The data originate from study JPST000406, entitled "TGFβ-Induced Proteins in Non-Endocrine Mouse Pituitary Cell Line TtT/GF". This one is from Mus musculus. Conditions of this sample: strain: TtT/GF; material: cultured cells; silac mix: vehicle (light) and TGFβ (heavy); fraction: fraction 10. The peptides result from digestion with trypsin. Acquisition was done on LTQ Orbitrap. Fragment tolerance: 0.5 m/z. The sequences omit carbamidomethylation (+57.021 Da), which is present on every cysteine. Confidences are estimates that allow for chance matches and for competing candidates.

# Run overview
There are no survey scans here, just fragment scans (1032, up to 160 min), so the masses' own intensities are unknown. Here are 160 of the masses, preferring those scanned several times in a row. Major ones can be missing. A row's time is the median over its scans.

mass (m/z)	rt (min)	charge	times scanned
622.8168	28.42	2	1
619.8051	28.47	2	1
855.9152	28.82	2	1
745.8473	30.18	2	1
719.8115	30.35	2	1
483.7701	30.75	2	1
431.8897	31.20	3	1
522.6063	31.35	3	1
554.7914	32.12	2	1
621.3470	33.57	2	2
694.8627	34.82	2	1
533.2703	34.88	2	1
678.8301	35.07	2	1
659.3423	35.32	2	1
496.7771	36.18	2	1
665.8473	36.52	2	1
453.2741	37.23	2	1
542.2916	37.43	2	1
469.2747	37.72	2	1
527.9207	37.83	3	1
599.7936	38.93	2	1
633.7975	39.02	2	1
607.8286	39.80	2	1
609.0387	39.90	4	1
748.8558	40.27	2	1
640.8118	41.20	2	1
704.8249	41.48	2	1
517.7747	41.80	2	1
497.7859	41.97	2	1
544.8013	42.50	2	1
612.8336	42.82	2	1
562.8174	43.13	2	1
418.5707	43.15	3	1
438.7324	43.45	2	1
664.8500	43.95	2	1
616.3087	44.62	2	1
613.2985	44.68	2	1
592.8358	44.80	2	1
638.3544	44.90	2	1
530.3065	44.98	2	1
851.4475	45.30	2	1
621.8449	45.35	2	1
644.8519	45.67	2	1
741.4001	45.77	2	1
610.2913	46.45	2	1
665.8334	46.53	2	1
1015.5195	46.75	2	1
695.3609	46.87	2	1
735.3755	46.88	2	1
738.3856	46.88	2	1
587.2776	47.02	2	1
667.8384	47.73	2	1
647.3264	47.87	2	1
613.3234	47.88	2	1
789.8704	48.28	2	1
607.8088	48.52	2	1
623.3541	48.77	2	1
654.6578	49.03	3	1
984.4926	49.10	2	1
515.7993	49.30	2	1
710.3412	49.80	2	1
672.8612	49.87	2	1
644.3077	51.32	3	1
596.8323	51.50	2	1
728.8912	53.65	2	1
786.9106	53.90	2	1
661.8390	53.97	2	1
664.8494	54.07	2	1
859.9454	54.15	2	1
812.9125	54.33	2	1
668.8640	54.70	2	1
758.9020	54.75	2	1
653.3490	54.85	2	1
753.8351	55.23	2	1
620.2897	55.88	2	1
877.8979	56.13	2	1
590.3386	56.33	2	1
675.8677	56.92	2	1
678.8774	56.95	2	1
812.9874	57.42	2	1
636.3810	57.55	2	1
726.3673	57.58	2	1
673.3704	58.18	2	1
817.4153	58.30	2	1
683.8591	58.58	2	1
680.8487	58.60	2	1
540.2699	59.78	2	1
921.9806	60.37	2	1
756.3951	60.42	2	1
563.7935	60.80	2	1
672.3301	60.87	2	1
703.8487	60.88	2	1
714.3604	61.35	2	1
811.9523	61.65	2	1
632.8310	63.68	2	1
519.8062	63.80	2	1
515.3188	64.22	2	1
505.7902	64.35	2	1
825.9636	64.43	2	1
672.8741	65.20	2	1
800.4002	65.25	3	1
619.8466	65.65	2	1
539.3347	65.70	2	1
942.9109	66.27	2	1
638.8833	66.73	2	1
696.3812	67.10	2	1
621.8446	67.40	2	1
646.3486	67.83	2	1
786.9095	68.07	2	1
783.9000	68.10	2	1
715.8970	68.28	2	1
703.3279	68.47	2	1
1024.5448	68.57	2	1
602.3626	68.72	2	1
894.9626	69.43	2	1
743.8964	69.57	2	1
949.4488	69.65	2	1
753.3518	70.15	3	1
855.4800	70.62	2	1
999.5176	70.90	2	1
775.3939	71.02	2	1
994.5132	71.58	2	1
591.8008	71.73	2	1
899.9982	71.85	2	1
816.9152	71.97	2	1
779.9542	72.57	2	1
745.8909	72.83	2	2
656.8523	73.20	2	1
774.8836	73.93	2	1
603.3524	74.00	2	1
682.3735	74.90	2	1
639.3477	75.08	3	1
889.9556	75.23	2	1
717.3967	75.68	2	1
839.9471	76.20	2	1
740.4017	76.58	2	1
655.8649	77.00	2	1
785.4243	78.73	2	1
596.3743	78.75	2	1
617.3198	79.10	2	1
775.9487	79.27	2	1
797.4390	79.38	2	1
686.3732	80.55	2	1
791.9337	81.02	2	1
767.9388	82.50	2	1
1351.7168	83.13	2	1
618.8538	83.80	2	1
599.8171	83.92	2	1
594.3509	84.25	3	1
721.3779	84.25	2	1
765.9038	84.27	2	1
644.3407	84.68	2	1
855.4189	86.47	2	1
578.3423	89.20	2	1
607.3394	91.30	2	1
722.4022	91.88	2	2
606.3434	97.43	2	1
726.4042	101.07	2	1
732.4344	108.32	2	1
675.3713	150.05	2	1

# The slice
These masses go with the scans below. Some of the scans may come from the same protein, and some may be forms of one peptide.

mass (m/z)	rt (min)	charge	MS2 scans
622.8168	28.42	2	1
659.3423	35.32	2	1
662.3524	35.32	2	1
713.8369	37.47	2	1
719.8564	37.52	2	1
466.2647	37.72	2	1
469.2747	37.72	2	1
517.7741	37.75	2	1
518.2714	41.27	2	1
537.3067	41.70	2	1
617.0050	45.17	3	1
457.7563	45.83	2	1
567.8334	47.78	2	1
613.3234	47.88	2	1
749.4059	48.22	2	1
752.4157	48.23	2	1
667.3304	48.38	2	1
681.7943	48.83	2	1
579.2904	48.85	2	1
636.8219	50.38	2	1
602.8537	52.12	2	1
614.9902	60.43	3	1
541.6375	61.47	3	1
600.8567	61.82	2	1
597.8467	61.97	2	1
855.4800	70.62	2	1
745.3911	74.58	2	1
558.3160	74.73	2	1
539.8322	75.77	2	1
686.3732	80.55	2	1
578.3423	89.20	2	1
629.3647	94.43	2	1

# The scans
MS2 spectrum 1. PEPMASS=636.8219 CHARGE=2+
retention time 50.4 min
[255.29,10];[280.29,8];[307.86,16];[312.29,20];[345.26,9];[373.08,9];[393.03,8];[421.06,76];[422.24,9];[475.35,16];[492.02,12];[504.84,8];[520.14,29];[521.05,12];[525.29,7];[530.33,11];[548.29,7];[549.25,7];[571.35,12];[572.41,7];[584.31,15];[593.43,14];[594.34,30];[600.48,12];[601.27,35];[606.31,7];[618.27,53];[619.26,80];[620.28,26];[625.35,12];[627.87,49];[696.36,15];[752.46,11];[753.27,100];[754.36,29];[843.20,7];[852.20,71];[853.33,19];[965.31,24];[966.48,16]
Top hit: CFIVGADNVGSK[+6.0201] (confidence 0.85)
From: Large ribosomal subunit protein uL10 (Rplp0, P14869)
Ions assigned:
b2	307.86
a3	393.03
b3	421.06
b3 iso1	422.24
a4 or y5-18	492.02
b4	520.14
b4 iso1	521.05
y6	625.35
p-18^2	627.87
y7	696.36
y8	753.27
y8 iso1	754.36
y9	852.20
y9 iso1	853.33
y10	965.31
y10 iso1	966.48

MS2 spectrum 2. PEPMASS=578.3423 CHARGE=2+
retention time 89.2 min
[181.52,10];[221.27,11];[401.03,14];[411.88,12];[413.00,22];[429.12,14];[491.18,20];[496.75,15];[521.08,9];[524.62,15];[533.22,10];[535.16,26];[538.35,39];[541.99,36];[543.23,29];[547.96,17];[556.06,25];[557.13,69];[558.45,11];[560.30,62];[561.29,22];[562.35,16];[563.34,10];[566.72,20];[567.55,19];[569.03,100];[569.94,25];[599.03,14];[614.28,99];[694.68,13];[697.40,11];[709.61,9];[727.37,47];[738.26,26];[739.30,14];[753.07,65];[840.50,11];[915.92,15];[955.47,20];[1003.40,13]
Top hit: VTDLLGGLFSK[+6.0201] (confidence 0.99)
From: Mitochondrial import inner membrane translocase subunit TIM44 (Timm44, O35857)
Ions assigned:
y8-18^2	411.88
b4	429.12
y5	557.13
p-18^2	569.03
y6	614.28
y7	727.37
y8	840.50
y9	955.47
b10	1003.40

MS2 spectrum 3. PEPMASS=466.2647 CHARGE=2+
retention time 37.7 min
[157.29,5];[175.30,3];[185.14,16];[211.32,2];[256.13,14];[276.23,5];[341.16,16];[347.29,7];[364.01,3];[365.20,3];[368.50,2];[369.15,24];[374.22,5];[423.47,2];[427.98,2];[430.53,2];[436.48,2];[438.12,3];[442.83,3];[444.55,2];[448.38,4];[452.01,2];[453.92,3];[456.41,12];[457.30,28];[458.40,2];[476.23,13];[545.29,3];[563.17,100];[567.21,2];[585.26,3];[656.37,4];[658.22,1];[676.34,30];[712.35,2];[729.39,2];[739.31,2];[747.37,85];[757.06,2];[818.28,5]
Top hit: LAAISEATR (confidence 0.99)
From: Plectin (Plec, Q9QXS1)
Ions assigned:
y1	175.30
b2	185.14
b3	256.13
y2	276.23
a4	341.16
y3	347.29
b4	369.15
y7^2	374.22
b5-18	438.12
b5	456.41
p-18^2	457.30
y4	476.23
y5-18	545.29
y5	563.17
b6	585.26
b7	656.37
y6	676.34
y7	747.37
y8	818.28

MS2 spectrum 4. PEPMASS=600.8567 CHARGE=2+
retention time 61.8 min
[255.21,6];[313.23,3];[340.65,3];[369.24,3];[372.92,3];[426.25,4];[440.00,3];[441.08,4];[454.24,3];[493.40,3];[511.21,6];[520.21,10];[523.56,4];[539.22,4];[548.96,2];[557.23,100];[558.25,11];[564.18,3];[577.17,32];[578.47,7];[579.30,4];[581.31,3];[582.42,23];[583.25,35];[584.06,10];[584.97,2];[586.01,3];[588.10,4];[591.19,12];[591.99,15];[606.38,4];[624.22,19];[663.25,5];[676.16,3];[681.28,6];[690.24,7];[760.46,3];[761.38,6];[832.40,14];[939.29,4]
Top hit: SPAIAALGPIER[+6.0201] (confidence 0.99)
From: Mitochondrial-processing peptidase subunit beta (Pmpcb, Q9CXT8)
Ions assigned:
b4	369.24
b6	511.21
y4	520.21
y11^2	557.23
y5	577.17
p-18^2	591.99
b7-18	606.38
b7	624.22
b8-18	663.25
b8	681.28
y6	690.24
b9-18	760.46
y7	761.38
y8	832.40

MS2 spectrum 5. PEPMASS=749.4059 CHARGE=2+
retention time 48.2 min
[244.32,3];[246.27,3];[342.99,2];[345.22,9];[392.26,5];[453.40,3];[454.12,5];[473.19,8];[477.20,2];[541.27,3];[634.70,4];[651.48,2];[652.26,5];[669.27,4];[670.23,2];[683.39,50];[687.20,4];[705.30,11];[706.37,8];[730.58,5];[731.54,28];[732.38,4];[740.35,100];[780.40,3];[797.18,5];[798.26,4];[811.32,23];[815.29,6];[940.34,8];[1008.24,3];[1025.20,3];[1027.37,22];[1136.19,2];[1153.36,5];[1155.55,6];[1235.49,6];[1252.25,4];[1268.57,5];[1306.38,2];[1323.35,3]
Top hit: QTLQSEQPLQVAR (confidence 0.99)
From: 26S proteasome regulatory subunit 7 (Psmc2, P46471)
Ions assigned:
y2	246.27
b3	342.99
y3	345.22
b4-17	454.12
y4	473.19
b5-17	541.27
y11^2	634.70
b6-18	669.27
y6	683.39
b6	687.20
p-18^2	740.35
b7-18	797.18
y7	811.32
b7	815.29
y8	940.34
b9-17	1008.24
y9	1027.37
b10	1153.36
y10	1155.55
b11-17	1235.49
y11	1268.57

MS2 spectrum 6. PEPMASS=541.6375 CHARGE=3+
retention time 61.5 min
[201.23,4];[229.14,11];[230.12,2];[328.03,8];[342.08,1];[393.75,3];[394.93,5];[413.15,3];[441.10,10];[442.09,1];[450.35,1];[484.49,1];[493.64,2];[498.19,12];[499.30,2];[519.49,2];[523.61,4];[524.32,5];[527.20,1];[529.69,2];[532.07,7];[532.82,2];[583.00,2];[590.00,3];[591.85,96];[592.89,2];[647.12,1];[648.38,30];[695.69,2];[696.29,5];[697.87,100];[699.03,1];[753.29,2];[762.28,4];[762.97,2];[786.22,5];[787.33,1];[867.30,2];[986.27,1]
Top hit: VEVLPVSLPGEHGQR[+6.0201] (confidence 0.99)
From: Fibronectin (Fn1, P11276)
Ions assigned:
b2	229.14
b3	328.03
y7^2	393.75
y11^3	394.93
a4	413.15
b4	441.10
b4 iso1	442.09
y11^2	591.85
y12^2	648.38
y13^2	697.87
y14^2	762.28
y7	786.22
y7 iso1	787.33

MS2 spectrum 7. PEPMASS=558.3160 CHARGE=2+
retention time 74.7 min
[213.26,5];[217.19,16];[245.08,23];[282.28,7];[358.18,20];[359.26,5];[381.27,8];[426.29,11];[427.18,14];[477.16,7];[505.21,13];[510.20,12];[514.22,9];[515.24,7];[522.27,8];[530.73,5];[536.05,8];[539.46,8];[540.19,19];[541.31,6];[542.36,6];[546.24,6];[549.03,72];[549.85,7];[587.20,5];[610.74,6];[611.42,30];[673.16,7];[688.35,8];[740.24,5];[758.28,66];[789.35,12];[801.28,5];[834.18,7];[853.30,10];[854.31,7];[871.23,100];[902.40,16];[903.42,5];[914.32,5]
Top hit: MLLFTEVTR[+6.0201] (confidence 0.99)
From: Rab GDP dissociation inhibitor beta (Gdi2, Q61598)
Ions assigned:
a2	217.19
b2	245.08
y2	282.28
b3	358.18
b3 iso1	359.26
y3	381.27
y7-18^2	427.18
a4	477.16
b4	505.21
y4	510.20
p-18^2	549.03
y5	611.42
y6-18	740.24
y6	758.28
y7-18	853.30
y7-18 iso1	854.31
y7	871.23

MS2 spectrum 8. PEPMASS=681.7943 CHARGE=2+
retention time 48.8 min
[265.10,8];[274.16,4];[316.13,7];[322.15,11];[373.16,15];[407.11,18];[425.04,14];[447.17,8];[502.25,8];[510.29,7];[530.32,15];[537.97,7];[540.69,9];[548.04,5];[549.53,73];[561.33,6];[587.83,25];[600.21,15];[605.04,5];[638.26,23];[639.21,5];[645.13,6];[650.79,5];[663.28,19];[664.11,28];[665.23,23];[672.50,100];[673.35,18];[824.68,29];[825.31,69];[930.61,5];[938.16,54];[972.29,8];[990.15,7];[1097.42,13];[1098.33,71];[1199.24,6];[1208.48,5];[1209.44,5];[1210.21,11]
Top hit: YTCICYEGYK[+6.0201] (confidence 0.99)
From: Latent-transforming growth factor beta-binding protein 1 (Ltbp1, Q8CG19)
Ions assigned:
b2	265.10
y2	316.13
y3	373.16
b3-18	407.11
b3	425.04
y4	502.25
a4	510.29
b4	537.97
y8-18^2	540.69
y8^2	549.53
y9^2	600.21
p-18^2	672.50
y6	825.31
y7	938.16
b7-18	972.29
b7	990.15
y8	1098.33
y9	1199.24
b9	1210.21

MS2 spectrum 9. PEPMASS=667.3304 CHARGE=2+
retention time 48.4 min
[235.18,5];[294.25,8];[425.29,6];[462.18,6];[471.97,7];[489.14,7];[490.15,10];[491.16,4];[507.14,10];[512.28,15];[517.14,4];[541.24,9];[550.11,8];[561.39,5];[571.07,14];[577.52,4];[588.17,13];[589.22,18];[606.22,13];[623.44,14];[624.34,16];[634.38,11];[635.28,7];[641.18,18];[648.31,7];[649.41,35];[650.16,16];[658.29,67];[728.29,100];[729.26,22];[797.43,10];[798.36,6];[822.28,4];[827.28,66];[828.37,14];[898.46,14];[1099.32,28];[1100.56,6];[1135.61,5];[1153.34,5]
Top hit: YASNAVSESMIR[+6.0201] (confidence 0.99)
From: Aspartyl aminopeptidase (Dnpep, Q9Z2W0)
Ions assigned:
b2	235.18
y2	294.25
y3	425.29
b5-18	489.14
b5-17	490.15
b5-17 iso1	491.16
b5	507.14
y4	512.28
y10-18^2	541.24
y10^2	550.11
b6-18	588.17
b6-17	589.22
b6	606.22
y5-17	624.34
y5	641.18
p-18^2	658.29
y6	728.29
y6 iso1	729.26
b8	822.28
y7	827.28
y7 iso1	828.37
y8	898.46
y10	1099.32
b11-18	1135.61
b11	1153.34

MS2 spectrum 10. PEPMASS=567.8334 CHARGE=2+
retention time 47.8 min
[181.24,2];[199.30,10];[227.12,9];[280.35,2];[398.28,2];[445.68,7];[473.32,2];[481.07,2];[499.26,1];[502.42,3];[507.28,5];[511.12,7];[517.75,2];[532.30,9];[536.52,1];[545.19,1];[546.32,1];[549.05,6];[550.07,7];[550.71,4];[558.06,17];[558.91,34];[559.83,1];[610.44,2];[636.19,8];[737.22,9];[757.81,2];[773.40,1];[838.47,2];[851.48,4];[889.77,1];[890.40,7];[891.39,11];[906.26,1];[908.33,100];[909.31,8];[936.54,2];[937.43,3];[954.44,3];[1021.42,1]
Top hit: IIGNTENLVR[+6.0201] (confidence 0.99)
From: Phosphoserine aminotransferase (Psat1, Q99K85)
Ions assigned:
a2	199.30
b2	227.12
b4	398.28
y8-18^2	445.68
b5	499.26
y9-18^2	502.42
y4	507.28
y9^2	511.12
p-18^2	558.91
y5	636.19
y6	737.22
y7	851.48
y8-18	890.40
y8-17	891.39
y8	908.33
y8 iso1	909.31
b9-18	936.54
b9-17	937.43
b9	954.44

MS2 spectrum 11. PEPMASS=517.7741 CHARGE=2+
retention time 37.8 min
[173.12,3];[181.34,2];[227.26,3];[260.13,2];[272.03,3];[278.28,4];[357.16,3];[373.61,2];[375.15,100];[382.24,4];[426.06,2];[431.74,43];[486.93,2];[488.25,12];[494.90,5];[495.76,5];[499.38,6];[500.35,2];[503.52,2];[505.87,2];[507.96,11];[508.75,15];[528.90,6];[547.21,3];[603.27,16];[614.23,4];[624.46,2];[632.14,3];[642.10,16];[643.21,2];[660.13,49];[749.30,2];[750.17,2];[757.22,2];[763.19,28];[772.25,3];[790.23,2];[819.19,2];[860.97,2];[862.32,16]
Top hit: TAVCDIPPR[+6.0201] (confidence 0.99)
From: Tubulin beta-5 chain (Tubb5, P99024) (or a close relative)
Ions assigned:
b2	173.12
y2-18	260.13
b3	272.03
y2	278.28
y3-18	357.16
y3	375.15
y6^2	382.24
y7^2	431.74
y4	488.25
p-18^2	508.75
b5	547.21
y5	603.27
a6	632.14
b6-18	642.10
b6-18 iso1	643.21
b6	660.13
b7	757.22
y6	763.19
y7	862.32

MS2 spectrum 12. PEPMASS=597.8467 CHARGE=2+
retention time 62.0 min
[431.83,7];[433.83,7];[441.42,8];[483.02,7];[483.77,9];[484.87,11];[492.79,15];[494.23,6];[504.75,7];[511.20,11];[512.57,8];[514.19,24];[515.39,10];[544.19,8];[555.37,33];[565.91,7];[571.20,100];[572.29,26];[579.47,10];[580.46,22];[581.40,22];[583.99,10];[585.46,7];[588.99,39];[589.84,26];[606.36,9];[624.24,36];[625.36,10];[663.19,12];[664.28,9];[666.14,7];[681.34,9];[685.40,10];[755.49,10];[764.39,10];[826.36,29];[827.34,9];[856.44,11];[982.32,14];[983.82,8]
Compared with scan 4, the neutral mass is about 6.02 Da lighter. Recurring here: that scan's b6, b7 and b8. Shifted by that mass: that scan's y4 to 514.19, y5 to 571.20, y7 to 755.49, y8 to 826.36.
Top hit: SPAIAALGPIER (confidence 0.90)
From: Mitochondrial-processing peptidase subunit beta (Pmpcb, Q9CXT8)
Ions assigned:
b6-17	494.23
b6	511.20
y4	514.19
y4 iso1	515.39
y5	571.20
y5 iso1	572.29
p-18^2	588.99
b7-18	606.36
b7	624.24
b7 iso1	625.36
b8-18	663.19
b8	681.34
y7	755.49
y8	826.36
y8 iso1	827.34

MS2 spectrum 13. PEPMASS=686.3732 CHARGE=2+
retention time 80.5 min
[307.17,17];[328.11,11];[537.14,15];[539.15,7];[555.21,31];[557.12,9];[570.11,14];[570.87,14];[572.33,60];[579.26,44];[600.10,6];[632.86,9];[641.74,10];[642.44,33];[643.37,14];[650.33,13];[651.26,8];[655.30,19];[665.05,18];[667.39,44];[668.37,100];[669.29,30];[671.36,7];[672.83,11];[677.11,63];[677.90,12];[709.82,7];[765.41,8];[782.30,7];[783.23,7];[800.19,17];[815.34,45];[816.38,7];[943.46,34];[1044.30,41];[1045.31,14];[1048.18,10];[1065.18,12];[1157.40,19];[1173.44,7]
Top hit: TLLTQENPFFR[+6.0201] (confidence 0.99)
From: RNA cytosine C(5)-methyltransferase NSUN2 (Nsun2, Q1HFZ0)
Ions assigned:
y2 or b3	328.11
b5-18	539.15
y4-17	555.21
b5	557.12
y4	572.33
y9^2	579.26
p-18^2	677.11
b7-18	782.30
b7-17	783.23
b7	800.19
y6	815.34
y6 iso1	816.38
y7	943.46
y8	1044.30
y8 iso1	1045.31
y9	1157.40
b10-18	1173.44

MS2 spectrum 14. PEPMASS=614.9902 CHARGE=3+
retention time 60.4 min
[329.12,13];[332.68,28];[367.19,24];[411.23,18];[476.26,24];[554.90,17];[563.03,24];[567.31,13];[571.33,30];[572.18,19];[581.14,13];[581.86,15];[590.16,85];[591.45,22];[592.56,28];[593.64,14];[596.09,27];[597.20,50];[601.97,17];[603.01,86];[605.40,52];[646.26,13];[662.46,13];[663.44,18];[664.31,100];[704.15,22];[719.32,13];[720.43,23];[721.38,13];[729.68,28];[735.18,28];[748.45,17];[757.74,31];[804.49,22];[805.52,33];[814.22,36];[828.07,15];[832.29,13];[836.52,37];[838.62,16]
Top hit: SQIFSTASDNQPTVTIK[+6.0201] (confidence 0.99)
From: Endoplasmic reticulum chaperone BiP (Hspa5, P20029)
Ions assigned:
b3	329.12
y6^2 or b6^2	332.68
y3	367.19
b4	476.26
y10^2	554.90
b5	563.03
y5	567.31
b11^2 or y11^2	590.16
b6-18 or y6-18	646.26
y6 or b6	664.31
b7	735.18
y14^2	757.74
y15^2	814.22

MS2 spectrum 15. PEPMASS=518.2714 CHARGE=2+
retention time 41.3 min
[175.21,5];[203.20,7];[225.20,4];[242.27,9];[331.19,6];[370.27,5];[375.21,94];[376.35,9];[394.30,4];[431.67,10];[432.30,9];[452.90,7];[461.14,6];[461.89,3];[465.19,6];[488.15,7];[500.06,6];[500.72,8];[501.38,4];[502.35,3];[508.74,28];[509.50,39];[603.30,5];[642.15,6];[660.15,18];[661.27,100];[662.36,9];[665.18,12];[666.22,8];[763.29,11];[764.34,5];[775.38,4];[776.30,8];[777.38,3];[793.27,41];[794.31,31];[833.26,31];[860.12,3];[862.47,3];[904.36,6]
Top hit: MAGDPVANVR[+6.0201] (confidence 0.99)
From: Serine/threonine-protein phosphatase 2A 65 kDa regulatory subunit A alpha isoform (Ppp2r1a, Q76MZ3)
Ions assigned:
y6^2	331.19
b4	375.21
b4 iso1	376.35
y4	465.19
p-18^2	509.50
b7	642.15
y6	661.27
y6 iso1	662.36
y7	776.30
y7 iso1	777.38
y8	833.26
y9	904.36

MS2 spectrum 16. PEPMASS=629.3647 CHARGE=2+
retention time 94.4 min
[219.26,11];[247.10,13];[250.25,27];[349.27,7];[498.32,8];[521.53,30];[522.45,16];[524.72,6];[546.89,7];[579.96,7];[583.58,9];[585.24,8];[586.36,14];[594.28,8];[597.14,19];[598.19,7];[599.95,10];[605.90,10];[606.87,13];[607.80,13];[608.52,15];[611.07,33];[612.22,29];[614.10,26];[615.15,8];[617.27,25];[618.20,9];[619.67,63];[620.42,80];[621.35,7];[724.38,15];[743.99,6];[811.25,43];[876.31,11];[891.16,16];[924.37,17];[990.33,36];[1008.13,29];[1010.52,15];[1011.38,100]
Top hit: FVSISDLFVPK[+6.0201] (confidence 0.99)
From: Rab GDP dissociation inhibitor beta (Gdi2, Q61598)
Ions assigned:
b2	247.10
y2	250.25
y3	349.27
y10-18^2	546.89
p-18^2	620.42
y6	724.38
b7-18	743.99
y7	811.25
b8-18	891.16
y8	924.37
b9-18	990.33
b9	1008.13
y9	1011.38

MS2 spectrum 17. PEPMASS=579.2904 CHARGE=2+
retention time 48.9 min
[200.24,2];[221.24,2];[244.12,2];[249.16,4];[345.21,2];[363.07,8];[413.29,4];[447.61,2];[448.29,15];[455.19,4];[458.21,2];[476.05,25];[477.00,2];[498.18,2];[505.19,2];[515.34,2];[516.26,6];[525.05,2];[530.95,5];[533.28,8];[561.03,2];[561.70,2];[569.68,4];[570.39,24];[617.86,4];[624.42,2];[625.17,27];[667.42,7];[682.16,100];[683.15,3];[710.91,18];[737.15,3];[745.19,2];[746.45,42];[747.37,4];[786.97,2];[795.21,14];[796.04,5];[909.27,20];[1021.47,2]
Top hit: FTNIGPDTMR[+6.0201] (confidence 0.99)
From: Fibronectin (Fn1, P11276)
Ions assigned:
b2	249.16
b3-18	345.21
b3	363.07
y3	413.29
a4	448.29
y8^2	455.19
b4	476.05
b4 iso1	477.00
b5-18	515.34
b5-17	516.26
b5	533.28
p-18^2	570.39
y5	625.17
y6	682.16
y6 iso1	683.15
b7	745.19
y7	795.21
y7 iso1	796.04
y8	909.27

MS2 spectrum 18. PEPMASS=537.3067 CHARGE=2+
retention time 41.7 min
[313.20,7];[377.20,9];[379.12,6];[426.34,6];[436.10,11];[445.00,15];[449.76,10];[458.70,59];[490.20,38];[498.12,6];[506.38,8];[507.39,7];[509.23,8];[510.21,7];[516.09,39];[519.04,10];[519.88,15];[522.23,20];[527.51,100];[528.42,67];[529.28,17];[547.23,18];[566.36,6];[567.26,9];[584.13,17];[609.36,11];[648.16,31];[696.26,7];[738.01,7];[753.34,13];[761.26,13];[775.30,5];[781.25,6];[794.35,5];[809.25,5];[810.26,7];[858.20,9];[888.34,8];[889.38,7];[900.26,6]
Top hit: IAQITGPPDR[+6.0201] (confidence 0.99)
From: Far upstream element-binding protein 1 (Fubp1, Q91WJ8)
Ions assigned:
b3	313.20
b4	426.34
y4	490.20
b5-18	509.23
y5	547.23
b6-18	566.36
b6-17	567.26
b6	584.13
y6	648.16
y7	761.26

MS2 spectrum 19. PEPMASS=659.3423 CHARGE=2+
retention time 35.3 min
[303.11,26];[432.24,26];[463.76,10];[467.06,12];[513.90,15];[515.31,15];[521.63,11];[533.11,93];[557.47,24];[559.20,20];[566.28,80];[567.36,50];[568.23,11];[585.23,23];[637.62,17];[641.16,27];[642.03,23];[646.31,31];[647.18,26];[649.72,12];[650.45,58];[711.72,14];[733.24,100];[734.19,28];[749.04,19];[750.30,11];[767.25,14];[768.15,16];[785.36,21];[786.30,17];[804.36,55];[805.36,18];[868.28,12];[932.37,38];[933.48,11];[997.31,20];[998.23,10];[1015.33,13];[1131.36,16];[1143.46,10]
Top hit: SVAQQASLTEQR (confidence 0.99)
From: Rap1 GTPase-GDP dissociation stimulator 1 (Rap1gds1, E9Q912)
Ions assigned:
y2	303.11
y3	432.24
y4	533.11
y10^2	566.28
b6	585.23
y5	646.31
p-18^2	650.45
y6	733.24
y6 iso1	734.19
b8	785.36
y7	804.36
y7 iso1	805.36
y8	932.37
y8 iso1	933.48
b10	1015.33
b11	1143.46

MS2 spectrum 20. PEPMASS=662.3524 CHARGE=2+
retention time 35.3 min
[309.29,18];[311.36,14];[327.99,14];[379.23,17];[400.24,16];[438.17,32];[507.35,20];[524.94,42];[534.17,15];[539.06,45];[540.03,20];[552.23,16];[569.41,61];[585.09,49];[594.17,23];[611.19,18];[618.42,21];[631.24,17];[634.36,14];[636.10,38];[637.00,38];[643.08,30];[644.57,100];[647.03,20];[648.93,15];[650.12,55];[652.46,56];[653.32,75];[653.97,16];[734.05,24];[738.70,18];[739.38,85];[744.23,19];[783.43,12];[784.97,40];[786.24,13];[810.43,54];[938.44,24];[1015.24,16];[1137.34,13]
Compared with scan 19, the neutral mass is about 6.02 Da heavier. Recurring here: scan 19's b6 and b10. Shifted by that mass: scan 19's y2 to 309.29, y3 to 438.17, y4 to 539.06, y5 to 652.46, y6 to 739.38.
Top hit: SVAQQASLTEQR[+6.0201] (confidence 0.99)
From: Rap1 GTPase-GDP dissociation stimulator 1 (Rap1gds1, E9Q912)
Ions assigned:
y2	309.29
y3	438.17
y4	539.06
y4 iso1	540.03
y10^2	569.41
b6	585.09
y5-18	634.36
y5	652.46
p-18^2	653.32
y6	739.38
y7	810.43
y8	938.44
b10	1015.24
y10	1137.34

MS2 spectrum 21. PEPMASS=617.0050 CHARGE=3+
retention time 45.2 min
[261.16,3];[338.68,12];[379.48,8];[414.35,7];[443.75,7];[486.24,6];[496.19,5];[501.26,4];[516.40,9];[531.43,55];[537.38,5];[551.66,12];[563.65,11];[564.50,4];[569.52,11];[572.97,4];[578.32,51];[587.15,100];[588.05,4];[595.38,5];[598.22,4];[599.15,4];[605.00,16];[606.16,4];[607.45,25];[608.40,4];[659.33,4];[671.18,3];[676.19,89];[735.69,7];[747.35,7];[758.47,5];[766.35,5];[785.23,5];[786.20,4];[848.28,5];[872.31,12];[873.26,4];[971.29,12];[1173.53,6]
Top hit: QR[+6.0201]PASLVQDTAPAETPR[+6.0201] (confidence 0.99)
From: Heme oxygenase 1 (Hmox1, P14901)
Ions assigned:
y2-17	261.16
y6^2	338.68
b7^2 or y3	379.48
b8^2	443.75
b9^2	501.26
y10-18^2	537.38
b10^2	551.66
b11-18^2	578.32
b11^2	587.15
y6	676.19
y7	747.35
b7	758.47
y8	848.28

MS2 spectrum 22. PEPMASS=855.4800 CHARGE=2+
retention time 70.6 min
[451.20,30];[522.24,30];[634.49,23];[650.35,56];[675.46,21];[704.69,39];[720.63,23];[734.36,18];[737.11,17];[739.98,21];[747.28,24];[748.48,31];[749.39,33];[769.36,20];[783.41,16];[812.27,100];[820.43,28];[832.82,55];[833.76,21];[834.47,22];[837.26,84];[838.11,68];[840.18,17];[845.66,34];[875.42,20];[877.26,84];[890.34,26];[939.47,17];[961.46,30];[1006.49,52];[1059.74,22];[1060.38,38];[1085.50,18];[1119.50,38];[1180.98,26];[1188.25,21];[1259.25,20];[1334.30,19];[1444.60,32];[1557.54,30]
Top hit: VIYQSLEGAVQAGQLK[+6.0201] (confidence 0.99)
From: Plectin (Plec, Q9QXS1)
Ions assigned:
y4	451.20
y5	522.24
y6	650.35
y7	749.39
y8	820.43
y9	877.26
b8	890.34
b9	961.46
y10	1006.49
b10	1060.38
y11	1119.50
b14	1444.60

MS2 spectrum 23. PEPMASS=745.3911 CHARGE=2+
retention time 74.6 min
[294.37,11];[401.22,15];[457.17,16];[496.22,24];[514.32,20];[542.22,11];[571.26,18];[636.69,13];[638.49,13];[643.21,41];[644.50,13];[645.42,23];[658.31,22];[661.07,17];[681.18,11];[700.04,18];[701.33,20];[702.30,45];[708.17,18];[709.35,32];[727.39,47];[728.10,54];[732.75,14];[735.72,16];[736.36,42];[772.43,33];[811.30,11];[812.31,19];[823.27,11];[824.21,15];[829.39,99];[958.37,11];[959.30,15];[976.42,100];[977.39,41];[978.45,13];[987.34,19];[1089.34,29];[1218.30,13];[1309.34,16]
Top hit: TVAEIFGNSNYLR[+6.0201] (confidence 0.99)
From: 26S proteasome non-ATPase regulatory subunit 5 (Psmd5, Q8BJY1)
Ions assigned:
y2	294.37
b4	401.22
y3	457.17
b5-18	496.22
b5	514.32
y4	571.26
b6-18	643.21
y11^2	645.42
y5	658.31
b6	661.07
p-18^2	736.36
y6	772.43
y7-18	811.30
y7-17	812.31
y7	829.39
y8-18	958.37
y8-17	959.30
y8	976.42
y8 iso1	977.39
y9	1089.34
b12	1309.34

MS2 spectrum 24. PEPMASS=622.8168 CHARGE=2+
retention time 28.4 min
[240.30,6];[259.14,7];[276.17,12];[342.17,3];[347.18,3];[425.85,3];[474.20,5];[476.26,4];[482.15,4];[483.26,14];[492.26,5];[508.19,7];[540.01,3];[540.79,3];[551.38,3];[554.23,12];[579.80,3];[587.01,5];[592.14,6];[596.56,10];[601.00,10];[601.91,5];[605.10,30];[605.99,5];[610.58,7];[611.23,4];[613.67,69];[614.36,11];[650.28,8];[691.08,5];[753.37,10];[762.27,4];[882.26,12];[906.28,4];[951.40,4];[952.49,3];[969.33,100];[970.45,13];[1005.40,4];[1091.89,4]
Top hit: FQSEQAAGSVSK[+6.0201] (confidence 0.99)
From: Mitochondrial fission 1 protein (Fis1, Q9CQ92)
Ions assigned:
y2	240.30
b2-17	259.14
b2	276.17
b4-18	474.20
y5	483.26
b4	492.26
y6	554.23
a5	592.14
p-18^2	613.67
b6	691.08
y8	753.37
b7	762.27
y9	882.26
b9	906.28
y10-18	951.40
y10	969.33
y10 iso1	970.45
b10	1005.40

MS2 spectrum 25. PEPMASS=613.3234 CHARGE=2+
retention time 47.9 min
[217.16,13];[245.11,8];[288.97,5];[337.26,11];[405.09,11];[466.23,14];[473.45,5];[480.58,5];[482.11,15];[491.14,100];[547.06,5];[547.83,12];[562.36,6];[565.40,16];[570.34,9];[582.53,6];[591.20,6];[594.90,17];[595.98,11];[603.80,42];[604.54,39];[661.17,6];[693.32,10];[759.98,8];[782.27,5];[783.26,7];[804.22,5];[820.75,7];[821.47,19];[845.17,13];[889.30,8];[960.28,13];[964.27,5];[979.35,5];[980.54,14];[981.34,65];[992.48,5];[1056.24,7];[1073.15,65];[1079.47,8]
Top hit: MICQQVEAIK[+6.0201] (confidence 0.99)
From: E3 SUMO-protein ligase RanBP2 (Ranbp2, Q9ERU9)
Ions assigned:
a2	217.16
b2	245.11
y3	337.26
b3	405.09
y4	466.23
y8^2	491.14
y9^2	547.83
y5	565.40
p-18^2	604.54
b5	661.17
y6	693.32
y7	821.47
b7	889.30
b8	960.28
y8-17	964.27
y8	981.34
b9	1073.15

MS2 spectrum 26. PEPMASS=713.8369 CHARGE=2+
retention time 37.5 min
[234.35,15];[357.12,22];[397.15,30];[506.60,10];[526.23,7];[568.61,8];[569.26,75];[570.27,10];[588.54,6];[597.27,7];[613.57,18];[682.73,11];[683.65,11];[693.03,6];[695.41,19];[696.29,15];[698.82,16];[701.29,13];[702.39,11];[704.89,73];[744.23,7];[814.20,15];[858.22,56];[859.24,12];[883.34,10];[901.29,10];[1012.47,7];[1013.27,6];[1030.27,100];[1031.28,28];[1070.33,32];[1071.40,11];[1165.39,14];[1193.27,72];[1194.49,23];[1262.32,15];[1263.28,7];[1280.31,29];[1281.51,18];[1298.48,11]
Top hit: SIRPDNMSEYSK (confidence 0.99)
From: Histone deacetylase 1 (Hdac1, O09106) (or a close relative)
Ions assigned:
b3	357.12
y3	397.15
y4	526.23
b5	569.26
b5 iso1	570.27
b10^2	597.27
p-18^2	704.89
y6	744.23
b7	814.20
y7	858.22
y7 iso1	859.24
b8-18	883.34
b8	901.29
b9-18	1012.47
b9	1030.27
b9 iso1	1031.28
y9	1070.33
y9 iso1	1071.40
a10	1165.39
b10	1193.27
b11-18	1262.32
b11-18 iso1	1263.28
b11	1280.31
b11 iso1	1281.51

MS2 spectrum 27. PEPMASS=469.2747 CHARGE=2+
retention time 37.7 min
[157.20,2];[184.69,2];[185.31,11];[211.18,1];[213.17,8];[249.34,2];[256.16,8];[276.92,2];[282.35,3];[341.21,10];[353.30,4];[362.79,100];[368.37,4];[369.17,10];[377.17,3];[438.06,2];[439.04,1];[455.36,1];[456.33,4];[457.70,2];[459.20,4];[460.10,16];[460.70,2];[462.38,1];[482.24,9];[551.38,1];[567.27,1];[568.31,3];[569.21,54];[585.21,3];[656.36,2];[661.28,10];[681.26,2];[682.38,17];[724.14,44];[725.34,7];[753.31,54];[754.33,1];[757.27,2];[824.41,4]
Against scan 3, the neutral mass is about 6.02 Da heavier. Shared peaks include that scan's b2, b3, b4, b5, b6 and b7. Shifted by that mass: that scan's y2 to 282.35, y3 to 353.30, y4 to 482.24, y5 to 569.21, y6 to 682.38.
Top hit: LAAISEATR[+6.0201] (confidence 0.99)
From: Plectin (Plec, Q9QXS1)
Ions assigned:
a2	157.20
b2	185.31
b3	256.16
y2	282.35
a4	341.21
y3	353.30
y7-18^2	368.37
b4	369.17
y7^2	377.17
b5-18	438.06
b5	456.33
p-18^2	460.10
y4	482.24
b6-17	568.31
y5	569.21
b6	585.21
b7	656.36
y6	682.38
y7	753.31
y7 iso1	754.33
y8	824.41

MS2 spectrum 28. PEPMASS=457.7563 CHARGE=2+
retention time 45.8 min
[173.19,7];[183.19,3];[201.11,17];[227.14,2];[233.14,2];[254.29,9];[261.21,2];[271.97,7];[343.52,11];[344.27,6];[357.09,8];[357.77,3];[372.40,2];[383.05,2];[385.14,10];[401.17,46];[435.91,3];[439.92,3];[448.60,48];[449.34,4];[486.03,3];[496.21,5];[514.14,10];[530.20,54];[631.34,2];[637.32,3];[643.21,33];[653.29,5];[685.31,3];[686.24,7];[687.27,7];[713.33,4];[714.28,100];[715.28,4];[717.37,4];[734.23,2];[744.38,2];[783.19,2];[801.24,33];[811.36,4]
Top hit: ISALEGYR[+6.0201] (confidence 0.99)
From: Asparagine--tRNA ligase, cytoplasmic (Nars1, Q8BP47)
Ions assigned:
b2	201.11
b3	271.97
y6^2	357.77
y3-18	383.05
b4	385.14
y3	401.17
p-18^2	448.60
b5-18	496.21
b5	514.14
y4	530.20
y5	643.21
y6	714.28
y6 iso1	715.28
b7	734.23
y7	801.24

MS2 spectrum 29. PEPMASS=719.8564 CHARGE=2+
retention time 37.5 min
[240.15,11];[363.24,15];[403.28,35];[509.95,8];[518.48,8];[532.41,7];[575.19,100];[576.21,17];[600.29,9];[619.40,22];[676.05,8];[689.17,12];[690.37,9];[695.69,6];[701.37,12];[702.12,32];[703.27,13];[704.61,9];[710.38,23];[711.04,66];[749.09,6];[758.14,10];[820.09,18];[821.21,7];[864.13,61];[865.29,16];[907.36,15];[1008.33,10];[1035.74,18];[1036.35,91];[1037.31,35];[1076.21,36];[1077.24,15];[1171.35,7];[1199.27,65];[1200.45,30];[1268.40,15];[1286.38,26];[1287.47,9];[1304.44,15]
Top hit: SIR[+6.0201]PDNMSEYSK[+6.0201] (confidence 0.99)
From: Histone deacetylase 1 (Hdac1, O09106) (or a close relative)
Ions assigned:
y2	240.15
b3	363.24
y3	403.28
y4	532.41
b5	575.19
b5 iso1	576.21
b10^2	600.29
y5 or y10^2	619.40
y11^2	676.05
b6	689.17
p-18^2	711.04
b7	820.09
b7 iso1	821.21
y7	864.13
y7 iso1	865.29
b8	907.36
a9	1008.33
b9	1036.35
b9 iso1	1037.31
y9	1076.21
y9 iso1	1077.24
a10	1171.35
b10	1199.27
b10 iso1	1200.45
b11-18	1268.40
b11	1286.38
b11 iso1	1287.47

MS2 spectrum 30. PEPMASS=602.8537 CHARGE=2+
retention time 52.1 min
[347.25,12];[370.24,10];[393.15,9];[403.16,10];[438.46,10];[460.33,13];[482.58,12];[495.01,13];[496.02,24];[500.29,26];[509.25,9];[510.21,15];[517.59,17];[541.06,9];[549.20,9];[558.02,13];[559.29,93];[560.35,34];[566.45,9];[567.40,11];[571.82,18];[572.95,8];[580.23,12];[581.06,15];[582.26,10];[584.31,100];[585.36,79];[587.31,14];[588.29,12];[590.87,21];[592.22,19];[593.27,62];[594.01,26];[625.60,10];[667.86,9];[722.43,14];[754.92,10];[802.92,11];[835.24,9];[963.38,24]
Top hit: LQQIAAALENK[+6.0201] (confidence 0.55)
From: Plexin-B2 (Plxnb2, B2RXS4), if the peptide is right
Ions assigned:
b3	370.24
y4	509.25
y5	580.23
p-18^2	594.01
y7	722.43
y8	835.24
y9	963.38

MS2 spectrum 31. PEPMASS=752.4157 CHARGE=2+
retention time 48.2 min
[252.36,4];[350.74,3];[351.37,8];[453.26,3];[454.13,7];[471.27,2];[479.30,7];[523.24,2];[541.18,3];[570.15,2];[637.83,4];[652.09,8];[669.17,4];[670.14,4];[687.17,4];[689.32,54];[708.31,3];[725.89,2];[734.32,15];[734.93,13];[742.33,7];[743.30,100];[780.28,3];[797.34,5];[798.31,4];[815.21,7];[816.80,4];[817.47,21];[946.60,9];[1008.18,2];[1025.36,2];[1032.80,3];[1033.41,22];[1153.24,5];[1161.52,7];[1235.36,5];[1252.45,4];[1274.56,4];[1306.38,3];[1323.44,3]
Relative to scan 5, this peptide measures about 6.02 Da heavier. Recurring here: that scan's b6 and b7. Shifted by that mass: that scan's y3 to 351.37, y4 to 479.30, y6 to 689.32, y7 to 817.47, y8 to 946.60.
Top hit: QTLQSEQPLQVAR[+6.0201] (confidence 0.99)
From: 26S proteasome regulatory subunit 7 (Psmc2, P46471)
Ions assigned:
y3	351.37
b4-18	453.26
b4-17	454.13
b4	471.27
y4	479.30
b5-17	541.18
y11^2	637.83
b6-18	669.17
b6	687.17
y6	689.32
p-18^2	743.30
b7-18	797.34
b7	815.21
y7	817.47
y8	946.60
b9	1025.36
y9	1033.41
y10	1161.52
b11	1252.45
y11	1274.56
b12	1323.44

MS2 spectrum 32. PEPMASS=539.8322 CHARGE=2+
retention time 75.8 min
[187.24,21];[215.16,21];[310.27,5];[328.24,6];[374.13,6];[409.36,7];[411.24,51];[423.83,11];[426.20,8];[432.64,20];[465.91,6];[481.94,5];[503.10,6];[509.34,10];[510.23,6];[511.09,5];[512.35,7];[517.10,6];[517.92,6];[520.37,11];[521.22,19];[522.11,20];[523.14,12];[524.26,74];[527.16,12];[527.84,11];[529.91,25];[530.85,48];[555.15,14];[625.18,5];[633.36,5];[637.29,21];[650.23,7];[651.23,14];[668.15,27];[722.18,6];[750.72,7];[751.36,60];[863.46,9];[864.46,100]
Top hit: TLINILTER[+6.0201] (confidence 0.99)
From: Annexin A3 (Anxa3, O35639)
Ions assigned:
a2	187.24
b2	215.16
b3	328.24
y3	411.24
y7-18^2	423.83
y7^2	432.64
y4	524.26
p-18^2	530.85
b5	555.15
y5	637.29
b6-18	650.23
b6-17	651.23
b6	668.15
y6	751.36
y7	864.46

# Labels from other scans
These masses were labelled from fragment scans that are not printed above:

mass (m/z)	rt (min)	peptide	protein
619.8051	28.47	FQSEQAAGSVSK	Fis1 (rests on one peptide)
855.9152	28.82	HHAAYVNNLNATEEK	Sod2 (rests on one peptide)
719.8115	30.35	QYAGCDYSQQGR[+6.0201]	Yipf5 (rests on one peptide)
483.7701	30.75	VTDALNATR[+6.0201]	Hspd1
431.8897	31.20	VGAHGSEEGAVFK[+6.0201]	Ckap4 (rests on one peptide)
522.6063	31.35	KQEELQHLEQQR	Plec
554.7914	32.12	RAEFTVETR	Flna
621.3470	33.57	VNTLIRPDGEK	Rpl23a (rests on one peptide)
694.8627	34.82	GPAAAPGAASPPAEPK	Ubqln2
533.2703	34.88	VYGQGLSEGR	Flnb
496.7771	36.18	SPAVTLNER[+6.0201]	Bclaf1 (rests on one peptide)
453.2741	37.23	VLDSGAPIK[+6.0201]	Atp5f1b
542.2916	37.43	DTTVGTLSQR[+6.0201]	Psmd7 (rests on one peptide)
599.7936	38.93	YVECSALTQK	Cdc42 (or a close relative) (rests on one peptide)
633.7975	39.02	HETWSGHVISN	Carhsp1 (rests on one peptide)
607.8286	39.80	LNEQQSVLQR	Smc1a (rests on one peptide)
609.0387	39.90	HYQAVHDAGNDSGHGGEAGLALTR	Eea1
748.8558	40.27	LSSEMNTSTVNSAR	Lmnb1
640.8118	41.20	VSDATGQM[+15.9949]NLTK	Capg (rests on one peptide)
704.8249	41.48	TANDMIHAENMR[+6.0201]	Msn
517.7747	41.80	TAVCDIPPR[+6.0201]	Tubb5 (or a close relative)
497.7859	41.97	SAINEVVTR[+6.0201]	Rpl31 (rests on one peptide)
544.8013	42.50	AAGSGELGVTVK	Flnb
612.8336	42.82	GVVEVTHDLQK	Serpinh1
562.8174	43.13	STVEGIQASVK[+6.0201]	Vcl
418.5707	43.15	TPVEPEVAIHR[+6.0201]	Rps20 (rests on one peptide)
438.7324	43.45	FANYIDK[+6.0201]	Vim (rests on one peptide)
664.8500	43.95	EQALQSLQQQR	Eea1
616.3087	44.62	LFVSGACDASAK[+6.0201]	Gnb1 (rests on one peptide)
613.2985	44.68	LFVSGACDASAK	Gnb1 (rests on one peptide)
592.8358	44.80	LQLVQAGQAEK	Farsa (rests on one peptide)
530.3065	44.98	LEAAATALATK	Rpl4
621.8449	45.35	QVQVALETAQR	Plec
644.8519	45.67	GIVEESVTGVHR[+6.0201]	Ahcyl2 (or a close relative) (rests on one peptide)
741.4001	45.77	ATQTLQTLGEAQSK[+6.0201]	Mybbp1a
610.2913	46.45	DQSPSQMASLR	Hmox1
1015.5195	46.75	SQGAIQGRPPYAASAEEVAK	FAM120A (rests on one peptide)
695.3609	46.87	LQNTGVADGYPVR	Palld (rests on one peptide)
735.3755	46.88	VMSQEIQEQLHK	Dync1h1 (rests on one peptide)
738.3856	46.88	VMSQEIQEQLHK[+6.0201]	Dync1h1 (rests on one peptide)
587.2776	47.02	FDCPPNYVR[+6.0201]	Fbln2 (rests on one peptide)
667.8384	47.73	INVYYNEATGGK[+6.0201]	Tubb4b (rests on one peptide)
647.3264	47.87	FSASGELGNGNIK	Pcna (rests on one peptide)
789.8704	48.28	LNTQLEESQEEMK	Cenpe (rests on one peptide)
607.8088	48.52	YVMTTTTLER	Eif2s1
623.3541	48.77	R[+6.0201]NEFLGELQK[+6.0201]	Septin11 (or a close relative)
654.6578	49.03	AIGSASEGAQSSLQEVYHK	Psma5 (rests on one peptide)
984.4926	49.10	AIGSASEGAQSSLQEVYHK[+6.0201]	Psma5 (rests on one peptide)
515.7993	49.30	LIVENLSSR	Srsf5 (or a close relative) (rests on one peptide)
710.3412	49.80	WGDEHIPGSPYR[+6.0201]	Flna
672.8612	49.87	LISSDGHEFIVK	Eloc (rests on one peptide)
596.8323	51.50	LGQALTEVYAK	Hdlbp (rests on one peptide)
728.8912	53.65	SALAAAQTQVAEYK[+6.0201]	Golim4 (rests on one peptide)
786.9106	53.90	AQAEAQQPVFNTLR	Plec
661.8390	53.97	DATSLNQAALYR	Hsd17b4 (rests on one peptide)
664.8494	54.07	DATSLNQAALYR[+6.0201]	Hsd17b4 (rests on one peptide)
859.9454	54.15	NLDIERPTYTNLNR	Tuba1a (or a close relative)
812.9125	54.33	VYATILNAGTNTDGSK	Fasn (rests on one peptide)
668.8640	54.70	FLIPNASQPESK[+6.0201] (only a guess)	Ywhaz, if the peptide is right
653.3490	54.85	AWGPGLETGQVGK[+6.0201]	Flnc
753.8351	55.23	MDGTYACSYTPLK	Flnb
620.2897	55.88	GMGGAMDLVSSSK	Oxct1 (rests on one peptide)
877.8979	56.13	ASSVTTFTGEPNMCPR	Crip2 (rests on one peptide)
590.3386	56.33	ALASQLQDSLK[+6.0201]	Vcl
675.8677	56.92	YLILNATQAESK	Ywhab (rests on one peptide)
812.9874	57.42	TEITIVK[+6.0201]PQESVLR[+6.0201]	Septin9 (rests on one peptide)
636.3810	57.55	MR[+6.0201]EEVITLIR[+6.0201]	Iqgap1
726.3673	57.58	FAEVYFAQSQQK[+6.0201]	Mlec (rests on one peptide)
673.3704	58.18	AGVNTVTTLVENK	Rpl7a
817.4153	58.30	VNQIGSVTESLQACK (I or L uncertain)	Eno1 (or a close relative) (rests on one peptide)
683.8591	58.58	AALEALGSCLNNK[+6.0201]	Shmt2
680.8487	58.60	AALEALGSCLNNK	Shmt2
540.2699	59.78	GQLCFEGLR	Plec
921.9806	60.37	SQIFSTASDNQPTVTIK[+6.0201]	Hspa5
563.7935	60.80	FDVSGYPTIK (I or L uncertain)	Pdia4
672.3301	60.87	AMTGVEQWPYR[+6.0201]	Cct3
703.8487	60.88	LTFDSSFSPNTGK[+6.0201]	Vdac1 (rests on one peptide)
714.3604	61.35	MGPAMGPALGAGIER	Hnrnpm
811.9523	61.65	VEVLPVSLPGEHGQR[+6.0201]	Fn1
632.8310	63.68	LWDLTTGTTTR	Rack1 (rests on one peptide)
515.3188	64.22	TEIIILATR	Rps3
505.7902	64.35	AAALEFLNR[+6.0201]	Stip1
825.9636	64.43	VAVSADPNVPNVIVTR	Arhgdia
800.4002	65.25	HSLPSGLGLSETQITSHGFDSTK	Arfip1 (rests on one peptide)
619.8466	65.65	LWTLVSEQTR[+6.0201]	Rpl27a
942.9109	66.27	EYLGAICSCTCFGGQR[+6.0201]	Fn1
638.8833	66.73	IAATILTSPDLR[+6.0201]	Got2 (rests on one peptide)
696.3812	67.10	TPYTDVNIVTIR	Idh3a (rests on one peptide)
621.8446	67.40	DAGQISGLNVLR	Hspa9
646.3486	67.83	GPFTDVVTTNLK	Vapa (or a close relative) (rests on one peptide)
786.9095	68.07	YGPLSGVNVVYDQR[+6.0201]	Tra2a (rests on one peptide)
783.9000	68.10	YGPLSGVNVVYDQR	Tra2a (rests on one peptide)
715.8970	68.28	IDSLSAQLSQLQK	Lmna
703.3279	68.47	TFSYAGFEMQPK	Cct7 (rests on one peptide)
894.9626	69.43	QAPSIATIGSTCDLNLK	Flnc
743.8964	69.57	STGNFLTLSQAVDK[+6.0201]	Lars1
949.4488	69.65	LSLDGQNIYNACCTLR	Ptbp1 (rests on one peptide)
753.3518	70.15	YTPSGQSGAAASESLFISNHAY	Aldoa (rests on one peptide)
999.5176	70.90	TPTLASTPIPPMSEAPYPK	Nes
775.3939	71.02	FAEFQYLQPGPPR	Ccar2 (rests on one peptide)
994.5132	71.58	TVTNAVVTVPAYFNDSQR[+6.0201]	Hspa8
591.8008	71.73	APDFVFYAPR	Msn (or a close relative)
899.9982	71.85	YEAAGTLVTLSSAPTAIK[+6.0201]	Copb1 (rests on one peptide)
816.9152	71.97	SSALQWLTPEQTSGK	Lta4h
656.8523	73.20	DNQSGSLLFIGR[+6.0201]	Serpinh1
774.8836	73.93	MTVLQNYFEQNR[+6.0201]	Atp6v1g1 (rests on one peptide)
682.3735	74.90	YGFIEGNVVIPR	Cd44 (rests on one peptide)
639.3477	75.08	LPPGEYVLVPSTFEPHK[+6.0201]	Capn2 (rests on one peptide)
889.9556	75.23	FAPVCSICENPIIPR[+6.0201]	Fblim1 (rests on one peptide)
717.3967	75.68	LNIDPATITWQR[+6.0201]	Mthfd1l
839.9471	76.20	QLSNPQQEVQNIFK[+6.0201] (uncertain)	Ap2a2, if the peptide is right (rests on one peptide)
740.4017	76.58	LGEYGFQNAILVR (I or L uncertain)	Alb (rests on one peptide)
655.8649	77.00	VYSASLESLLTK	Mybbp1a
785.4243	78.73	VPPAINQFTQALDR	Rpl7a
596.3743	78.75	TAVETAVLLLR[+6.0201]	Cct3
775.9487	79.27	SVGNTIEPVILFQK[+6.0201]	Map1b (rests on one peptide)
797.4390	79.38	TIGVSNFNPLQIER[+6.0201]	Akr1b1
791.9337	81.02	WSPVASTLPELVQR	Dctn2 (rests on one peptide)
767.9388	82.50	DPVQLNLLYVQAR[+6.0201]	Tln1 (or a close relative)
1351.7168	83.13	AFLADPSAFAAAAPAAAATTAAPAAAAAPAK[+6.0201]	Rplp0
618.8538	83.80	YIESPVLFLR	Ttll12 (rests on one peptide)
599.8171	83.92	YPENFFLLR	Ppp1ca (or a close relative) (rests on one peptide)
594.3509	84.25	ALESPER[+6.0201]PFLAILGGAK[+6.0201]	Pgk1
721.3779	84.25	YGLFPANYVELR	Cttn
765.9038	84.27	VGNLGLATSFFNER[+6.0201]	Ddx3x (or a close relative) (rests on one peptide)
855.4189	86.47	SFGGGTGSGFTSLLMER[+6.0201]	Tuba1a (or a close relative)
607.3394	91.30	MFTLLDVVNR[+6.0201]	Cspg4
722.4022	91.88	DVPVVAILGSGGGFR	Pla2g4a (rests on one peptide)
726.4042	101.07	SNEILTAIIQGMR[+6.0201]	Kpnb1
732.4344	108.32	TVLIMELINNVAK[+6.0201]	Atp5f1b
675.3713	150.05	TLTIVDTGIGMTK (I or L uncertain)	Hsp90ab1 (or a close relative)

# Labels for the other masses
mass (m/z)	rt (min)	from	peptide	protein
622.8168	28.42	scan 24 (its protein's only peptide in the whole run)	FQSEQAAGSVSK[+6.0201]	Fis1 (rests on one peptide)
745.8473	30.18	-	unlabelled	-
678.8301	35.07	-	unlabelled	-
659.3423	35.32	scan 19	SVAQQASLTEQR	Rap1gds1
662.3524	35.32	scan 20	SVAQQASLTEQR[+6.0201]	Rap1gds1
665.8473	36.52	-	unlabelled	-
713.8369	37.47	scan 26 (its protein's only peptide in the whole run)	SIRPDNMSEYSK	Hdac1 (or a close relative) (rests on one peptide)
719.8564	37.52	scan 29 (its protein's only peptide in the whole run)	SIR[+6.0201]PDNMSEYSK[+6.0201]	Hdac1 (or a close relative) (rests on one peptide)
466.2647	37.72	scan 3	LAAISEATR	Plec
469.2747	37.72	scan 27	LAAISEATR[+6.0201]	Plec
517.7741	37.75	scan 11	TAVCDIPPR[+6.0201]	Tubb5 (or a close relative)
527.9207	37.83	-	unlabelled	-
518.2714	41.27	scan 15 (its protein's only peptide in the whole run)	MAGDPVANVR[+6.0201]	Ppp2r1a (rests on one peptide)
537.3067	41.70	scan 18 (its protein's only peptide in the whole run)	IAQITGPPDR[+6.0201]	Fubp1 (rests on one peptide)
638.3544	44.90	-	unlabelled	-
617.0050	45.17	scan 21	QR[+6.0201]PASLVQDTAPAETPR[+6.0201]	Hmox1
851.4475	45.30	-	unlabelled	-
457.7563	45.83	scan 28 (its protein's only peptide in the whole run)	ISALEGYR[+6.0201]	Nars1 (rests on one peptide)
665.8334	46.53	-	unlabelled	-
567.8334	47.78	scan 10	IIGNTENLVR[+6.0201]	Psat1
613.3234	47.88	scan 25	MICQQVEAIK[+6.0201]	Ranbp2
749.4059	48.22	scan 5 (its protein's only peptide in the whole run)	QTLQSEQPLQVAR	Psmc2 (rests on one peptide)
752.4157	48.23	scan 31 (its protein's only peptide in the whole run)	QTLQSEQPLQVAR[+6.0201]	Psmc2 (rests on one peptide)
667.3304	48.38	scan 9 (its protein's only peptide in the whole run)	YASNAVSESMIR[+6.0201]	Dnpep (rests on one peptide)
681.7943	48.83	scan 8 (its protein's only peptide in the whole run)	YTCICYEGYK[+6.0201]	Ltbp1 (rests on one peptide)
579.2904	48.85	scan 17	FTNIGPDTMR[+6.0201]	Fn1
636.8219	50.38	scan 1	CFIVGADNVGSK[+6.0201]	Rplp0
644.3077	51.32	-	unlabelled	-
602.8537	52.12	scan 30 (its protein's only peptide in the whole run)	LQQIAAALENK[+6.0201] (uncertain)	Plxnb2, if the peptide is right (rests on one peptide)
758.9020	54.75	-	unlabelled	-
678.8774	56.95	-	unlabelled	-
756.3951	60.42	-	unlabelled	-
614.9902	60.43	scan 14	SQIFSTASDNQPTVTIK[+6.0201]	Hspa5
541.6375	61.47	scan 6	VEVLPVSLPGEHGQR[+6.0201]	Fn1
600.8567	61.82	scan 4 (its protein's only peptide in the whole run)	SPAIAALGPIER[+6.0201]	Pmpcb (rests on one peptide)
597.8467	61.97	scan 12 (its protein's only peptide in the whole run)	SPAIAALGPIER	Pmpcb (rests on one peptide)
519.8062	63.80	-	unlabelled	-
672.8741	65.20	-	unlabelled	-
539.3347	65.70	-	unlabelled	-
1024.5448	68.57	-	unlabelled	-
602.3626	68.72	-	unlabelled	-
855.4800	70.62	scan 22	VIYQSLEGAVQAGQLK[+6.0201]	Plec
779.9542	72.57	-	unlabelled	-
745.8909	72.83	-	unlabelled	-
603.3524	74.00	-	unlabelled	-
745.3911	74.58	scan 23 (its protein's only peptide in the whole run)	TVAEIFGNSNYLR[+6.0201]	Psmd5 (rests on one peptide)
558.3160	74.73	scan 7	MLLFTEVTR[+6.0201]	Gdi2
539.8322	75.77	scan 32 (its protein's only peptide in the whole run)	TLINILTER[+6.0201]	Anxa3 (rests on one peptide)
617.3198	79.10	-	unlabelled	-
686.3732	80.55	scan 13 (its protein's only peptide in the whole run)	TLLTQENPFFR[+6.0201]	Nsun2 (rests on one peptide)
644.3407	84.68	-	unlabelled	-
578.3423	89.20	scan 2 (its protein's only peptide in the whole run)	VTDLLGGLFSK[+6.0201]	Timm44 (rests on one peptide)
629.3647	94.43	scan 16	FVSISDLFVPK[+6.0201]	Gdi2
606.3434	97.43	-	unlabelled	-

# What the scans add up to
- Scans 3, 22 and 27: 2 peptides of Plectin (Plec, Q9QXS1). These scans cover residues 489-504 and 1984-1992 of its 4691 residues.
- Scans 6 and 17: 2 peptides of Fibronectin (Fn1, P11276). These scans cover residues 938-952 and 1365-1374 of its 2477 residues.
- Scans 7 and 16: 2 peptides of Rab GDP dissociation inhibitor beta (Gdi2, Q61598). These scans cover residues 90-98 and 380-390 of its 445 residues.